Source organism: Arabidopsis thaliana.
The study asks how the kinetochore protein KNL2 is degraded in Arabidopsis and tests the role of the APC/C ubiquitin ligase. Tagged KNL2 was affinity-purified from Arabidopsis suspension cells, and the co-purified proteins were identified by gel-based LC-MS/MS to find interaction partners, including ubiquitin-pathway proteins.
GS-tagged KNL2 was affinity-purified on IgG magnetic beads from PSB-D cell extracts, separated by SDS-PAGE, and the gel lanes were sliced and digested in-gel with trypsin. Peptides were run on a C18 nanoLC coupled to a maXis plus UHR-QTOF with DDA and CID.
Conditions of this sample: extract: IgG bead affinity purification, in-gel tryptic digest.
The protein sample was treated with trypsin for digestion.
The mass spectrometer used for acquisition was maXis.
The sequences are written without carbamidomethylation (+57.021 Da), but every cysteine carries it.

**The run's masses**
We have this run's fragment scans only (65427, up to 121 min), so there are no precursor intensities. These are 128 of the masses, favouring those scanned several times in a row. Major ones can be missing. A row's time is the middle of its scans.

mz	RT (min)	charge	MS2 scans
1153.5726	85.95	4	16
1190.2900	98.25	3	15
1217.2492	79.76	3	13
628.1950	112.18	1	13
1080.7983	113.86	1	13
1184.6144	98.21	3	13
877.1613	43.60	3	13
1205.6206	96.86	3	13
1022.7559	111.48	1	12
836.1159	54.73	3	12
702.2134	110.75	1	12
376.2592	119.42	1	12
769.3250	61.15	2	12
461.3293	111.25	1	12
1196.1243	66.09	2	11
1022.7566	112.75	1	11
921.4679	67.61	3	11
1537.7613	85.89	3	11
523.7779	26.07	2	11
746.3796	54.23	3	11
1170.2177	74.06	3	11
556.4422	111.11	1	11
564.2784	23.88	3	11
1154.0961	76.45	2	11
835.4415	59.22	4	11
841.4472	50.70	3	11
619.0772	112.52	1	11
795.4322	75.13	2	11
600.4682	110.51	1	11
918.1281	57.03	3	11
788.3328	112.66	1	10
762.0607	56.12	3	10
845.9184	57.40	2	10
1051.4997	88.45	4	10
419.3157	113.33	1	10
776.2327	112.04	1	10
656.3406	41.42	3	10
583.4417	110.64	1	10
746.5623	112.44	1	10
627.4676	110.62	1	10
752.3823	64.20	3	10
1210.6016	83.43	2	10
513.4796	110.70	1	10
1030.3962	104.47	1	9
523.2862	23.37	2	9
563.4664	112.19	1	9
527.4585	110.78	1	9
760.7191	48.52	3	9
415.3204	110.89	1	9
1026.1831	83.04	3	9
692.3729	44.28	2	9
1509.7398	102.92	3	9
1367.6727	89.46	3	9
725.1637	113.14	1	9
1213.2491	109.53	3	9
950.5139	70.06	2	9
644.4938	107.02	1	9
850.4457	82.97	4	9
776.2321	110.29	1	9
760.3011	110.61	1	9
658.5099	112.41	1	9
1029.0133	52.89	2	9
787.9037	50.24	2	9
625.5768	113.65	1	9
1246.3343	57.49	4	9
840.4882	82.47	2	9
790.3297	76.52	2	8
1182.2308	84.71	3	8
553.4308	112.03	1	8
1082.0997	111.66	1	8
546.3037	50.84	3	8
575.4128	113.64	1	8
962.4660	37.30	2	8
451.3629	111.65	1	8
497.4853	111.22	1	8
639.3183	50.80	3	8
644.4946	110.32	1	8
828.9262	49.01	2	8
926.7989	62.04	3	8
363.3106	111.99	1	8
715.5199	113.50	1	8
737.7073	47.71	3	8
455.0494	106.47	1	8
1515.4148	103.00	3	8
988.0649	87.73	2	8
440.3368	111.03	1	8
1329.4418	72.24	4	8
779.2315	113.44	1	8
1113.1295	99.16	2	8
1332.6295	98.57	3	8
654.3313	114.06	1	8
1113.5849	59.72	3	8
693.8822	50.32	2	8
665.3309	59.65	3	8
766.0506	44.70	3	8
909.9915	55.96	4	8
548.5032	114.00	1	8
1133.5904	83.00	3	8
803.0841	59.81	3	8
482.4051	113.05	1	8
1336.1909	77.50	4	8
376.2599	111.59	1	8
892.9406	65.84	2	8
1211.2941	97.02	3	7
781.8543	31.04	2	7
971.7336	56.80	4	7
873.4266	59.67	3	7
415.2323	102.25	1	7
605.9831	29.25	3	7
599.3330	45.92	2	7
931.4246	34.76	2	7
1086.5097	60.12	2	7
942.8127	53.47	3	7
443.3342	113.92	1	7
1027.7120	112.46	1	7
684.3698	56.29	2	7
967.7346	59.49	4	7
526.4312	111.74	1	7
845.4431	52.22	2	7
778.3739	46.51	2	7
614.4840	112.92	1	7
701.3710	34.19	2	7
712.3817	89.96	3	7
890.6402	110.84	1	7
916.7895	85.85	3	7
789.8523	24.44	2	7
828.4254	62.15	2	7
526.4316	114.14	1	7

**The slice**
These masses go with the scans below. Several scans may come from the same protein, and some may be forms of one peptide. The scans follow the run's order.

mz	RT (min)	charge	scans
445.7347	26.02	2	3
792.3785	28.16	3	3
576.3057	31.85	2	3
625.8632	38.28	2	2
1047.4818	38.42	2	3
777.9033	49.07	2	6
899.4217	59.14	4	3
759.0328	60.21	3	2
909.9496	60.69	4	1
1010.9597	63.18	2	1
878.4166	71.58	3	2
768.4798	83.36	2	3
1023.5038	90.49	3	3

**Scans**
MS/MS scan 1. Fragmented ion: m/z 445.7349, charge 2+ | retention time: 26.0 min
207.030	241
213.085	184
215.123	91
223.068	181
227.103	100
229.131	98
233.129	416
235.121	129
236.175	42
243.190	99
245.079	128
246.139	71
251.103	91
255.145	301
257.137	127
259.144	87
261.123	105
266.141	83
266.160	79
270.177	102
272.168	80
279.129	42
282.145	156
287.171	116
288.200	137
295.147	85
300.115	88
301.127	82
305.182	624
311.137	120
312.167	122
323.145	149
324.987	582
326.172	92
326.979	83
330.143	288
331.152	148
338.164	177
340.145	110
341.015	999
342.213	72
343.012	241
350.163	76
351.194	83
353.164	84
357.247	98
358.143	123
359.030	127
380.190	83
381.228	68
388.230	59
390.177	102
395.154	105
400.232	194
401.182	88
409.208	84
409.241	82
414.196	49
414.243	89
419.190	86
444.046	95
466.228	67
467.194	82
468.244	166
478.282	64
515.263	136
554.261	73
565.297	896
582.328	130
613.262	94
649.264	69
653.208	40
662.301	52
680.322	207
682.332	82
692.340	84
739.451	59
Rank 1: LPDPYSAK
Probability: 95%
Ion assignments: [(565.297, "y5"), (305.182, "y3"), (680.322, "y6"), (468.244, "y4"), (287.171, "y3-18"), (326.172, "b3"), (380.190, "y7-18(2+)")]

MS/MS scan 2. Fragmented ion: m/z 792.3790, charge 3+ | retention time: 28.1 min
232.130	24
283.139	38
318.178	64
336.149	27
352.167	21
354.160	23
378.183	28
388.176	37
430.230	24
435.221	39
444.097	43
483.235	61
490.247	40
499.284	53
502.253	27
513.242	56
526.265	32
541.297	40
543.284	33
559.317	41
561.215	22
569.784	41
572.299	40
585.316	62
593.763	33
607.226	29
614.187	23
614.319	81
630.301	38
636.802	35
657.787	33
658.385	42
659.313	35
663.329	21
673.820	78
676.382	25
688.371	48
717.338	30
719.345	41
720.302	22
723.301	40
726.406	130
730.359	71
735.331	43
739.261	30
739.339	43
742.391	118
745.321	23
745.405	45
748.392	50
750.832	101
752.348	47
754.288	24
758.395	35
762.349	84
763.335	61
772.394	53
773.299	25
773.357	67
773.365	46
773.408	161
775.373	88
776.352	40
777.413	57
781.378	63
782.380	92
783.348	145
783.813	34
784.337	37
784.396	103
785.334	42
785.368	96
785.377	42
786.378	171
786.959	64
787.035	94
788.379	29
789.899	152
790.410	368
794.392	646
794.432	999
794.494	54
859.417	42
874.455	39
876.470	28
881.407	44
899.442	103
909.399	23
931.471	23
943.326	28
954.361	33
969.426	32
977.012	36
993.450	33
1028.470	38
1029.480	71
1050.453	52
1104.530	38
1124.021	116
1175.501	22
Rank 1: KGELADGEVEKDDDSEVQIGNK
Probability: 99%
Ion assignments: [(786.378, "precursor-18(3+)"), (783.348, "b8-17"), (1124.021, "y21(2+)"), (899.442, "b9"), (782.380, "b8-18"), (614.319, "b6"), (1029.480, "b19(2+)"), (318.178, "y3"), (499.284, "b5"), (881.407, "y16(2+)"), (658.385, "y6"), (569.784, "b11-18(2+)"), (559.317, "y5"), (874.455, "y8"), (1104.530, "y10"), (1028.470, "b10"), (788.379, "y14(2+)")]

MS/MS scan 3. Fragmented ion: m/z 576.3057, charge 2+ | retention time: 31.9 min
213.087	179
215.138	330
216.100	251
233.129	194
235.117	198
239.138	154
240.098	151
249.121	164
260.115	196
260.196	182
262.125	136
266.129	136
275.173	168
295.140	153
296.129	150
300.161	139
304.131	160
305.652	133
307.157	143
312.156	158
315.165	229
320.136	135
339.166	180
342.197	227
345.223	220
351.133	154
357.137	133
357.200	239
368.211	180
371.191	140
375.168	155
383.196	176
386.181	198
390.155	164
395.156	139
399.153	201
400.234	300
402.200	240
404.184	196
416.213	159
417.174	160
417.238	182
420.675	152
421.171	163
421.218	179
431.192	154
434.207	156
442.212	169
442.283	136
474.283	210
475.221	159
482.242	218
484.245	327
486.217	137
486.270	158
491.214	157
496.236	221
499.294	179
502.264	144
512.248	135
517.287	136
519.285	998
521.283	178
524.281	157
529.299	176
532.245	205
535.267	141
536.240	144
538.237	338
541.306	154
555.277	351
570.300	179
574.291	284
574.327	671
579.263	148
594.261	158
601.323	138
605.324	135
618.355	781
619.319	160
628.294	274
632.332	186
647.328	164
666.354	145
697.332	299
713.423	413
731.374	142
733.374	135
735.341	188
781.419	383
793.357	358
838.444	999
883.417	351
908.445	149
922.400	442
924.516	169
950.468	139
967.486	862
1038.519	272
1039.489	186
Rank 1: LAEGYVGSSLR
Probability: 99%
Ion assignments: [(838.444, "y8"), (519.285, "y5"), (967.486, "y9"), (618.355, "y6"), (781.419, "y7"), (484.245, "y9(2+)"), (1038.519, "y10"), (421.171, "internal AEGY"), (502.264, "y5-17"), (371.191, "b4"), (601.323, "y6-17")]

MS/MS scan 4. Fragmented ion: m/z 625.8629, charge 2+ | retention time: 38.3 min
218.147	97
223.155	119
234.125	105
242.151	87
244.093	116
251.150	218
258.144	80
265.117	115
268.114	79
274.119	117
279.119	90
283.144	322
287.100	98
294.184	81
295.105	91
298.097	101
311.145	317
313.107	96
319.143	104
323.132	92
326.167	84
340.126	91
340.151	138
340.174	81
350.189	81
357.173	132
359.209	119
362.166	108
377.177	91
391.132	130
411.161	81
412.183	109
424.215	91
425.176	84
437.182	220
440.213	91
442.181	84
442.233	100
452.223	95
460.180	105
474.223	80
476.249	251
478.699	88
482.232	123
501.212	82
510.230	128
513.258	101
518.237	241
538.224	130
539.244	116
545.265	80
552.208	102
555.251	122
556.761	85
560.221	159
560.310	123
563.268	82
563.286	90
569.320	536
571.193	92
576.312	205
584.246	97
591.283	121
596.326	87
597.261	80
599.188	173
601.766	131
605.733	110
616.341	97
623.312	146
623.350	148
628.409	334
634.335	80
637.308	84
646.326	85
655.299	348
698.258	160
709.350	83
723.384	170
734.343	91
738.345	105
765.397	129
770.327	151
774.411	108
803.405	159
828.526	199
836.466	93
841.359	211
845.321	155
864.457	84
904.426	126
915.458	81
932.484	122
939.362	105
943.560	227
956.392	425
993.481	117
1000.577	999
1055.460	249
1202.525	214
Rank 1: IHGDSLLQIVR
Probability: 99%
Ion assignments: [(1000.577, "y9"), (569.320, "y10(2+)"), (628.409, "y5"), (943.560, "y8"), (251.150, "b2"), (828.526, "y7"), (623.312, "b6"), (510.230, "b5"), (482.232, "a5"), (560.310, "y10-18(2+)"), (223.155, "a2"), (836.466, "a8"), (424.215, "b8-17(2+)"), (864.457, "b8")]

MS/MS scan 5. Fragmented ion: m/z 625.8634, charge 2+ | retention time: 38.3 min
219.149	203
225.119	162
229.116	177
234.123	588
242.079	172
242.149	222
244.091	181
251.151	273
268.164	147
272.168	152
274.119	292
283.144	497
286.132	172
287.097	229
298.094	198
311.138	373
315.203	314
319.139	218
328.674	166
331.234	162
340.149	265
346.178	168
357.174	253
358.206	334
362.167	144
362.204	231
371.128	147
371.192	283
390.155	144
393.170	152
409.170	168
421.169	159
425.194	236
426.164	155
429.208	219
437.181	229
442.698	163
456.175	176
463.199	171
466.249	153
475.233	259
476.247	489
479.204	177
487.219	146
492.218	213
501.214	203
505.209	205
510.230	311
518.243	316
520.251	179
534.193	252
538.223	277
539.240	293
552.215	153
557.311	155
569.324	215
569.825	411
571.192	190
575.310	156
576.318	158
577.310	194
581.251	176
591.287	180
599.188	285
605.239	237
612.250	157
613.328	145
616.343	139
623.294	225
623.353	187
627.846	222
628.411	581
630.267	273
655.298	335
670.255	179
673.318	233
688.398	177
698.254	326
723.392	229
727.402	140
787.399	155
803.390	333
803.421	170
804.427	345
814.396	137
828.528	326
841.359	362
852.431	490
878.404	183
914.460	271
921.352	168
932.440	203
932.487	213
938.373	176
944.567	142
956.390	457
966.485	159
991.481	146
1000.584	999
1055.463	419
Same precursor as scan 4 and at about the same time. Recurring here: that scan's b2, b5, y5, y7, y9 and y10(2+).
Rank 1: IHGDSLLQIVR
Probability: 90%
Ion assignments: [(1000.584, "y9"), (628.411, "y5"), (828.528, "y7"), (510.230, "b5"), (251.151, "b2"), (569.324, "y10(2+)"), (492.218, "b5-18")]

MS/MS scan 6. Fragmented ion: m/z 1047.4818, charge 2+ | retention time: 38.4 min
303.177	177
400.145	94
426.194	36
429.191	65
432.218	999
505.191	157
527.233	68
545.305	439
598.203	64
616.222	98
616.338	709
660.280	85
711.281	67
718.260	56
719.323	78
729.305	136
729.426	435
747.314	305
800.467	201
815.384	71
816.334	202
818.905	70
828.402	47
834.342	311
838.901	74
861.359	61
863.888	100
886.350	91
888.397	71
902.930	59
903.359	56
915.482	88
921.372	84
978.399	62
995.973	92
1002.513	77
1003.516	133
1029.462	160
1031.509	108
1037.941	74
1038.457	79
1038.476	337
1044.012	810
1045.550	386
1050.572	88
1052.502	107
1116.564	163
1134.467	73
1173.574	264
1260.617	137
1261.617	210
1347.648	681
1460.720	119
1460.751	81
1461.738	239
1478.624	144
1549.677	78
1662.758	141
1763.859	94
Rank 1: SDSQSELSSGNSDALAIEQR
Probability: 99%
Ion assignments: [(432.218, "y3"), (616.338, "y5"), (1347.648, "y13"), (545.305, "y4"), (729.426, "y6"), (1038.476, "precursor-18(2+)"), (834.342, "b8"), (747.314, "b7"), (1173.574, "y11"), (1261.617, "y12 13C"), (816.334, "b8-18"), (800.467, "y7"), (303.177, "y2"), (1116.564, "y10"), (505.191, "b5"), (1478.624, "b15"), (1662.758, "b17"), (1260.617, "y12"), (729.305, "b7-18"), (1460.720, "y14"), (616.222, "b6-18"), (400.145, "b4-18"), (915.482, "y8"), (921.372, "b9"), (1549.677, "b16"), (719.323, "a7"), (1002.513, "y9"), (838.901, "y16(2+)"), (978.399, "b10"), (902.930, "y17(2+)"), (903.359, "b9-18")]

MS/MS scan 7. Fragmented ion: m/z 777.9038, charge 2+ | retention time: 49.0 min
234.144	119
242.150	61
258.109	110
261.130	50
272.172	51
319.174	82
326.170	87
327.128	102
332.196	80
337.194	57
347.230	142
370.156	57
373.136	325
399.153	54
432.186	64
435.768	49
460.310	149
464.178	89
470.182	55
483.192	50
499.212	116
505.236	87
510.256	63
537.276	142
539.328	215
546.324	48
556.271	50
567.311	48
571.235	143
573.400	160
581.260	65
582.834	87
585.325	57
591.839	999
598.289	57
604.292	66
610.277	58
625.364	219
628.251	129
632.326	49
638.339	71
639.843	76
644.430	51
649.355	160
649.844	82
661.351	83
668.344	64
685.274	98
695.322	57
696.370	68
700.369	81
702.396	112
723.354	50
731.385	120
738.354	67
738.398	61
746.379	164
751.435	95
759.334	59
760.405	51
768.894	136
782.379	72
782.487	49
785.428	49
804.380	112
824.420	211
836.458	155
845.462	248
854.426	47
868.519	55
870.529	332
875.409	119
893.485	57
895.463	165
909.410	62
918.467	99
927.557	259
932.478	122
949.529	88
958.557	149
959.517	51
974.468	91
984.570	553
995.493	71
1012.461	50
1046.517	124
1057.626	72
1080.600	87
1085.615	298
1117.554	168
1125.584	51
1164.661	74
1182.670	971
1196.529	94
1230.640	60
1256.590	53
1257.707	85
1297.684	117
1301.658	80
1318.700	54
Rank 1: GEADPTGGPEALLLSK
Probability: 99%
Ion assignments: [(591.839, "y12(2+)"), (1182.670, "y12"), (984.570, "y10"), (870.529, "y8"), (373.136, "b4"), (1085.615, "y11"), (927.557, "y9"), (573.400, "y5"), (649.355, "y13(2+)"), (460.310, "y4"), (571.235, "b6"), (347.230, "y3"), (768.894, "precursor-18(2+)"), (628.251, "b7"), (234.144, "y2"), (1297.684, "y13"), (258.109, "b3"), (685.274, "b8"), (582.834, "y12-18(2+)"), (1164.661, "y12-18"), (470.182, "b5"), (644.430, "y6"), (435.768, "y8(2+)")]

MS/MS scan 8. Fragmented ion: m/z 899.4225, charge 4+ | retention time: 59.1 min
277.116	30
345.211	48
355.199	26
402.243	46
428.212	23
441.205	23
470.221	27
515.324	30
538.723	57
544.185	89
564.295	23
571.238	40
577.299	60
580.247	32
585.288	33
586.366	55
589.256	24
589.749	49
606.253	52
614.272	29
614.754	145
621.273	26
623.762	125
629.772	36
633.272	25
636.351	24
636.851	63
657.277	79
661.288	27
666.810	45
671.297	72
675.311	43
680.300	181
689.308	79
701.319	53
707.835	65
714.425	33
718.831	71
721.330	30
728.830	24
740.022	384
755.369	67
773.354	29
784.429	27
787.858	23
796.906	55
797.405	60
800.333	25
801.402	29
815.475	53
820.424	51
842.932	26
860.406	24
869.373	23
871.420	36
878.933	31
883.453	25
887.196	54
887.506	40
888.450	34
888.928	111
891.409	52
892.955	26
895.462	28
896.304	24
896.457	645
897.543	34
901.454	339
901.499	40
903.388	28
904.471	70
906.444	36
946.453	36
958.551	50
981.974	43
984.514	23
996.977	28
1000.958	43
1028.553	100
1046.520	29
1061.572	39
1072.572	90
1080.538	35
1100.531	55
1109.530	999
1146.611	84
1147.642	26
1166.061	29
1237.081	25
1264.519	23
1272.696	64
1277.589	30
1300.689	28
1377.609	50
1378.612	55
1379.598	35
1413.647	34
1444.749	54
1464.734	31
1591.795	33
Rank 1: GTFGGHDGAFETSLPGTANPTDLLDSTDKDMLDAK
Probability: 90%
Ion assignments: [(1109.530, "y21(2+)"), (740.022, "y21(3+)"), (680.300, "b14-18(2+)"), (623.762, "b13-18(2+)"), (689.308, "b14(2+)"), (577.299, "y5"), (538.723, "b11(2+)"), (1100.531, "y21-18(2+)"), (1378.612, "b14 13C"), (820.424, "y7"), (1377.609, "b14"), (981.974, "y18(2+)"), (675.311, "y6-17"), (946.453, "y17(2+)"), (1379.598, "b28-17(2+)"), (580.247, "b12-18(2+)"), (1464.734, "y13"), (1166.061, "y22(2+)"), (355.199, "internal SLPG"), (800.333, "b9"), (728.830, "b15-18(2+)"), (589.256, "b12(2+)"), (1264.519, "b13")]

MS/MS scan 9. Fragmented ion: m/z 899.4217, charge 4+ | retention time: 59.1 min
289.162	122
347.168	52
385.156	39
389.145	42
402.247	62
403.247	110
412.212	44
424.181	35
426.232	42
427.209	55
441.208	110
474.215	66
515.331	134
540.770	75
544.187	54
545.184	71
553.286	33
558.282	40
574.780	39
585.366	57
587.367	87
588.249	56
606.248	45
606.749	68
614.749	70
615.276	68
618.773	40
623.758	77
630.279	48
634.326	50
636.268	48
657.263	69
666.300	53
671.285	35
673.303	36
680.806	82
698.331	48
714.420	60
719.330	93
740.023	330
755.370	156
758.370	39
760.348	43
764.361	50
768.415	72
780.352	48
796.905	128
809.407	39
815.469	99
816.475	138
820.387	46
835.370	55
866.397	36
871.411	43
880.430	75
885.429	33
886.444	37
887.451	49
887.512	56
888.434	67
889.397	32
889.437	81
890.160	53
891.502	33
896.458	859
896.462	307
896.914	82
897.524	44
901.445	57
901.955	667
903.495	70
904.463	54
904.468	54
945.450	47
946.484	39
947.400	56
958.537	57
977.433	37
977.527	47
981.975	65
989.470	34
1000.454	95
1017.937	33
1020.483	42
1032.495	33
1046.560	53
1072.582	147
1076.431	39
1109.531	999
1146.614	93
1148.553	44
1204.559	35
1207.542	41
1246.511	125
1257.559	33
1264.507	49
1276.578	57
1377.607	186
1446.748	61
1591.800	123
The same precursor as scan 8 and at about the same time. Shared peaks include scan 8's b14, y18(2+), y21(2+) and y21(3+).
Rank 1: GTFGGHDGAFETSLPGTANPTDLLDSTDKDMLDAK
Probability: 60%
Ion assignments: [(1109.531, "y21(2+)"), (740.023, "y21(3+)"), (1377.607, "b14"), (1246.511, "b13-18"), (441.208, "internal PGTAN"), (889.437, "y16(2+)"), (623.758, "b13-18(2+)"), (880.430, "y16-18(2+)"), (981.975, "y18(2+)"), (947.400, "b10"), (1032.495, "y19(2+)")]

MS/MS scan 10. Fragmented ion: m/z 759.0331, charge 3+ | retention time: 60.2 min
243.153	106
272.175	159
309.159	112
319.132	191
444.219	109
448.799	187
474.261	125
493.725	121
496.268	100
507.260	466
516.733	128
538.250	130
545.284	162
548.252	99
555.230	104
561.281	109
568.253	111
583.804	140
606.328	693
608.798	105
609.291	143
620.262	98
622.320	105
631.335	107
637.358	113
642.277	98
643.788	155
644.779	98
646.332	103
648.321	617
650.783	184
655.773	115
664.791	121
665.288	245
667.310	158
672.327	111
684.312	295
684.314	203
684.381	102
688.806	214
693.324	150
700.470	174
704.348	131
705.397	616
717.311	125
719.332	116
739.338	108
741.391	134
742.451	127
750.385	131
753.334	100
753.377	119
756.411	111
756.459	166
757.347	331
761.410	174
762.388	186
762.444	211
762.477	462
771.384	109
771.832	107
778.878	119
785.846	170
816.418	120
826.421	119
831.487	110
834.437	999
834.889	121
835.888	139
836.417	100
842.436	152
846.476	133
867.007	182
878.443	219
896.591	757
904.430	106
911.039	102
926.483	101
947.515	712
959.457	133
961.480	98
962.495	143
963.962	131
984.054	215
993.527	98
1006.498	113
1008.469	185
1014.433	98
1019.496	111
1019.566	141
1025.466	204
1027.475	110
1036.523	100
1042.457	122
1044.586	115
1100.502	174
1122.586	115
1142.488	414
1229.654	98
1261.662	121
Rank 1: DVGHQFSNEQWLEVVSCIK
Probability: 99%
Ion assignments: [(834.437, "y7"), (947.515, "y8"), (606.328, "y5"), (705.397, "y6"), (507.260, "y4"), (1142.488, "b10"), (684.312, "b6"), (785.846, "b13(2+)"), (474.261, "y8(2+)"), (664.791, "b11(2+)"), (1261.662, "y10"), (816.418, "y7-18"), (655.773, "b11-18(2+)"), (631.335, "y10(2+)"), (622.320, "y10-18(2+)"), (753.334, "b7-18"), (1014.433, "b9")]

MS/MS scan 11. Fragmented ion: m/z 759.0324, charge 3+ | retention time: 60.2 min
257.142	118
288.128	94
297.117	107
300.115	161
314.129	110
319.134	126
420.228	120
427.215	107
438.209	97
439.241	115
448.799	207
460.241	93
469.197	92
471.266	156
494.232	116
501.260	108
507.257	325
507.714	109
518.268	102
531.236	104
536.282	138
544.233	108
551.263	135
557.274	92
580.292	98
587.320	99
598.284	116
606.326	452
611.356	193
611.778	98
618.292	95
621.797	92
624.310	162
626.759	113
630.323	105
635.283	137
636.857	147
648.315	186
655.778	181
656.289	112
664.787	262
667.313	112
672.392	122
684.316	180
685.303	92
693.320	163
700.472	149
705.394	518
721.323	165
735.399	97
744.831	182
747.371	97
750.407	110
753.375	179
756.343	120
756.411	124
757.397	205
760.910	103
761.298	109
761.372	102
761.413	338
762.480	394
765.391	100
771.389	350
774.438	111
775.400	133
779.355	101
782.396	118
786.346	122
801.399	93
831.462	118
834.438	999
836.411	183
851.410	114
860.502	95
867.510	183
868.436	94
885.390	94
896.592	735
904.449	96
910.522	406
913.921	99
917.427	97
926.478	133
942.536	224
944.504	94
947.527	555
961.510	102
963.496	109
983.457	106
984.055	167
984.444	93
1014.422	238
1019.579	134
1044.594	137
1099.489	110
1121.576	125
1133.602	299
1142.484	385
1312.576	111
Same precursor as scan 10 and at about the same time. Shared peaks include that scan's b9, b10, b11(2+), y4, y5, y6, y7 and y8.
Rank 1: DVGHQFSNEQWLEVVSCIK
Probability: 99%
Ion assignments: [(834.438, "y7"), (947.527, "y8"), (705.394, "y6"), (606.326, "y5"), (1142.484, "b10"), (507.257, "y4"), (1133.602, "y9"), (664.787, "b11(2+)"), (1014.422, "b9"), (655.778, "b11-18(2+)"), (684.316, "b6"), (721.323, "b12(2+)"), (420.228, "y3"), (507.714, "b9(2+)"), (885.390, "b8"), (557.274, "internal EQWL")]

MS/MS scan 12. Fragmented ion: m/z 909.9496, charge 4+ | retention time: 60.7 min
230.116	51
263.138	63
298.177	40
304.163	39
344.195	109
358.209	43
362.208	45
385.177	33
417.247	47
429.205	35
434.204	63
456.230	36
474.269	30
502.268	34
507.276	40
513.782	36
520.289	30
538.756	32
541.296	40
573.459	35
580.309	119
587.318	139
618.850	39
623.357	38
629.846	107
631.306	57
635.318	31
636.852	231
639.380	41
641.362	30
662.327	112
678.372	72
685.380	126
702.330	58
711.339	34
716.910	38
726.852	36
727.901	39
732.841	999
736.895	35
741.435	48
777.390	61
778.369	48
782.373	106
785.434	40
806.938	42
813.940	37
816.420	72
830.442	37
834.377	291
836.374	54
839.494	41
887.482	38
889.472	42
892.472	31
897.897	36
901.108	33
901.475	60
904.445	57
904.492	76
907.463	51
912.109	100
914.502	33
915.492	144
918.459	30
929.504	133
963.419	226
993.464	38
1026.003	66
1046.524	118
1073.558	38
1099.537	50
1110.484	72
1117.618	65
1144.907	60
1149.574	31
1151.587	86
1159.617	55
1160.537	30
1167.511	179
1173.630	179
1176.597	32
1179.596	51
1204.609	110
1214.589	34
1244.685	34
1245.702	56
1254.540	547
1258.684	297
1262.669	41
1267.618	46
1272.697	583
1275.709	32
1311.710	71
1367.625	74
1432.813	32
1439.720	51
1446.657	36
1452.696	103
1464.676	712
Rank 1: FEHLHLLGEGAPPDATFFAFPQTESGNSPLAKPN
Probability: 50%
Ion assignments: [(929.504, "b8-18"), (1204.609, "b11"), (1026.003, "b19(2+)"), (777.390, "b6"), (1439.720, "y14"), (230.116, "y2"), (1099.537, "b20(2+)"), (358.209, "y3"), (639.380, "y6"), (1214.589, "y12")]

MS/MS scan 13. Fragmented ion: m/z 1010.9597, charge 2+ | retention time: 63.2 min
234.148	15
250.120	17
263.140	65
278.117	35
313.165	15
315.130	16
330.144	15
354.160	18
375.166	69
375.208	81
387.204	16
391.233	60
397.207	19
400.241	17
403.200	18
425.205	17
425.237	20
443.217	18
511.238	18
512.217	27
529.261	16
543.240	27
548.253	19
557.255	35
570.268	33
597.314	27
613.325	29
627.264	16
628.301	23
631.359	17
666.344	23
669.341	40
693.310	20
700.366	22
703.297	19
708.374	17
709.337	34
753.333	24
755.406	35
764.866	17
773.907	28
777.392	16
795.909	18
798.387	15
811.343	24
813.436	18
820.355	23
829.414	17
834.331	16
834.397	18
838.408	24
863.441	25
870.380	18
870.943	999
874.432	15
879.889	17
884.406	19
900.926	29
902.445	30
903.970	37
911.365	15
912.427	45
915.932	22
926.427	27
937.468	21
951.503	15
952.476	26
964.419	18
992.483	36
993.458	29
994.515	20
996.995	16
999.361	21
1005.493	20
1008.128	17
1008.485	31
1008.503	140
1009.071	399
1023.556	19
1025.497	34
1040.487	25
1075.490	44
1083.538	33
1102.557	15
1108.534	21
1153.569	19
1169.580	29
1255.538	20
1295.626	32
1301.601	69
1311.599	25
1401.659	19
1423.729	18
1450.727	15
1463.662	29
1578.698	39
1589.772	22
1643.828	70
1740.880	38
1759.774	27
Rank 1: EELANYNFQNEFMKPF
Probability: 90%
Ion assignments: [(1301.601, "y10"), (263.140, "y2"), (391.233, "y3"), (912.427, "y7"), (669.341, "y5"), (1578.698, "y12"), (557.255, "b5"), (1040.487, "y8"), (703.297, "b6-17"), (354.160, "b3-18"), (443.217, "b4"), (964.419, "b8-17"), (879.889, "b14(2+)"), (425.205, "b4-18"), (529.261, "a5"), (798.387, "y6")]

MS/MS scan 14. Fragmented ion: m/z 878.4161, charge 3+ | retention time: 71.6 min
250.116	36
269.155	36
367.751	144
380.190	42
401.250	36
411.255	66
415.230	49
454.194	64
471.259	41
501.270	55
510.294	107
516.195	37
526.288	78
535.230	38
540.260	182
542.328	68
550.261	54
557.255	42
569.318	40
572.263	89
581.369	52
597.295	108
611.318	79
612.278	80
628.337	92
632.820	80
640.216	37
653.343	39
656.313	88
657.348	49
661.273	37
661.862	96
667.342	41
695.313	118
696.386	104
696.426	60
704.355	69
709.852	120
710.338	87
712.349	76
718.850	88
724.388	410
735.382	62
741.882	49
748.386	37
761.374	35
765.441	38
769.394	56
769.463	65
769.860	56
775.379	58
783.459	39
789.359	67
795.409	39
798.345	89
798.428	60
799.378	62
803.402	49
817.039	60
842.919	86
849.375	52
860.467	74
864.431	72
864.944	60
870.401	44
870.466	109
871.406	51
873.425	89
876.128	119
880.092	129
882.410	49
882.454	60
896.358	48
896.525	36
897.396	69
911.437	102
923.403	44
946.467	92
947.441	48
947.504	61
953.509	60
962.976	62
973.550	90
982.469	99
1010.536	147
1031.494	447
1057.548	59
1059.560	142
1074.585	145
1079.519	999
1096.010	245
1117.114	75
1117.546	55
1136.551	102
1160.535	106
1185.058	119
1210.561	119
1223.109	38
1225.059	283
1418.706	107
Rank 1: LAEEEGNYLQDAWEHILTCVSR
Probability: 90%
Ion assignments: [(1031.494, "y17(2+)"), (1225.059, "y20(2+)"), (1096.010, "y18(2+)"), (1160.535, "y19(2+)"), (572.263, "b5"), (864.431, "y14(2+)"), (799.378, "y13-17(2+)"), (735.382, "y6"), (817.039, "y20(3+)")]

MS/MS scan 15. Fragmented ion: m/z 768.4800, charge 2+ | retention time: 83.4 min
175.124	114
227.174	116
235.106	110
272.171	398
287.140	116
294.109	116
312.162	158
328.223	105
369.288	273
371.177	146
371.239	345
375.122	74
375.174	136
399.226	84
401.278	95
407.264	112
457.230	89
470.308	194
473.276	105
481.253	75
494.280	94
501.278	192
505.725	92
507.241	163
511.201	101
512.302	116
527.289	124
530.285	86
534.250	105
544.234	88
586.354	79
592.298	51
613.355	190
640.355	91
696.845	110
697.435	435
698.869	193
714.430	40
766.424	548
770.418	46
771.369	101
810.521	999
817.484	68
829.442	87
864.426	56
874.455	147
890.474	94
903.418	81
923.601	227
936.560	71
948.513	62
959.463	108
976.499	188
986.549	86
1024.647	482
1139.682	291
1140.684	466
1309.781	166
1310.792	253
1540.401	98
Rank 1: LLGLDTILNIVVPR
Probability: 99%
Ion assignments: [(810.521, "y7"), (1024.647, "y9"), (697.435, "y6"), (272.171, "y2"), (371.239, "y3"), (1139.682, "y10"), (1310.792, "y12 13C"), (923.601, "y8"), (470.308, "y4"), (613.355, "b6"), (1309.781, "y12"), (227.174, "b2"), (512.302, "b5"), (328.223, "internal TIL"), (399.226, "internal LGLD")]

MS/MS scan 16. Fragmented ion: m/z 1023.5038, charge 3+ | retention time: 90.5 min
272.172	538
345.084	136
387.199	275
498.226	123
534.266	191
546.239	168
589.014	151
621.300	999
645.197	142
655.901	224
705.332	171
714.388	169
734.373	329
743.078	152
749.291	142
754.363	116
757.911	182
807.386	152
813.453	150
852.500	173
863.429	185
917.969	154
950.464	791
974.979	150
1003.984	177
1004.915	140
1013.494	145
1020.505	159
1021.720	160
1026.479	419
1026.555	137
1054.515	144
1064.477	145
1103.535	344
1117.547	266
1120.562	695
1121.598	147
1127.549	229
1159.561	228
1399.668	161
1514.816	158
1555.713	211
Rank 1: FLESDEHLYSWFPLLAGLSELSFDPR
Probability: 90%
Ion assignments: [(621.300, "y5"), (950.464, "y8"), (1120.562, "y10"), (272.172, "y2"), (1103.535, "b19(2+)"), (734.373, "y6"), (387.199, "y3"), (534.266, "y4"), (863.429, "y7"), (757.911, "y14(2+)"), (1514.816, "y14"), (974.979, "b16(2+)")]

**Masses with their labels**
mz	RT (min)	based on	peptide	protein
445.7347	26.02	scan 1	LPDPYSAK	BIG3
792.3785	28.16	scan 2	KGELADGEVEKDDDSEVQIGNK	BIG3
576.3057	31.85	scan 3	LAEGYVGSSLR	BIG3
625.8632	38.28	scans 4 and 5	IHGDSLLQIVR	BIG3
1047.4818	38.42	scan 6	SDSQSELSSGNSDALAIEQR	BIG3
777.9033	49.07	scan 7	GEADPTGGPEALLLSK	BIG3
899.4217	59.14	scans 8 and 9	GTFGGHDGAFETSLPGTANPTDLLDSTDKDMLDAK	BIG3
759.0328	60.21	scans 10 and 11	DVGHQFSNEQWLEVVSCIK	BIG3
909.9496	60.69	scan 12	FEHLHLLGEGAPPDATFFAFPQTESGNSPLAKPN (uncertain)	BIG3, if the peptide is right
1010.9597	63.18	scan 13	EELANYNFQNEFMKPF	BIG3
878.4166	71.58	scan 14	LAEEEGNYLQDAWEHILTCVSR	BIG3
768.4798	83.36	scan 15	LLGLDTILNIVVPR	BIG3
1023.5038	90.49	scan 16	FLESDEHLYSWFPLLAGLSELSFDPR	BIG3

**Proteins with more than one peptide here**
- Scans 1, 2, 3, 4, 5, 6, 7, 8, 10, 11, 13, 14, 15 and 16: 12 peptides of Brefeldin A-inhibited guanine nucleotide-exchange protein 3 (BIG3, Q9LPC5). These scans cover residues 116-131, 166-176, 265-299, 314-335, 548-555, 586-605, 810-823, 948-969, 1162-1177, 1291-1301, 1321-1346 and 1473-1491 of its 1750 residues. Scans 9 and 12 may belong here too.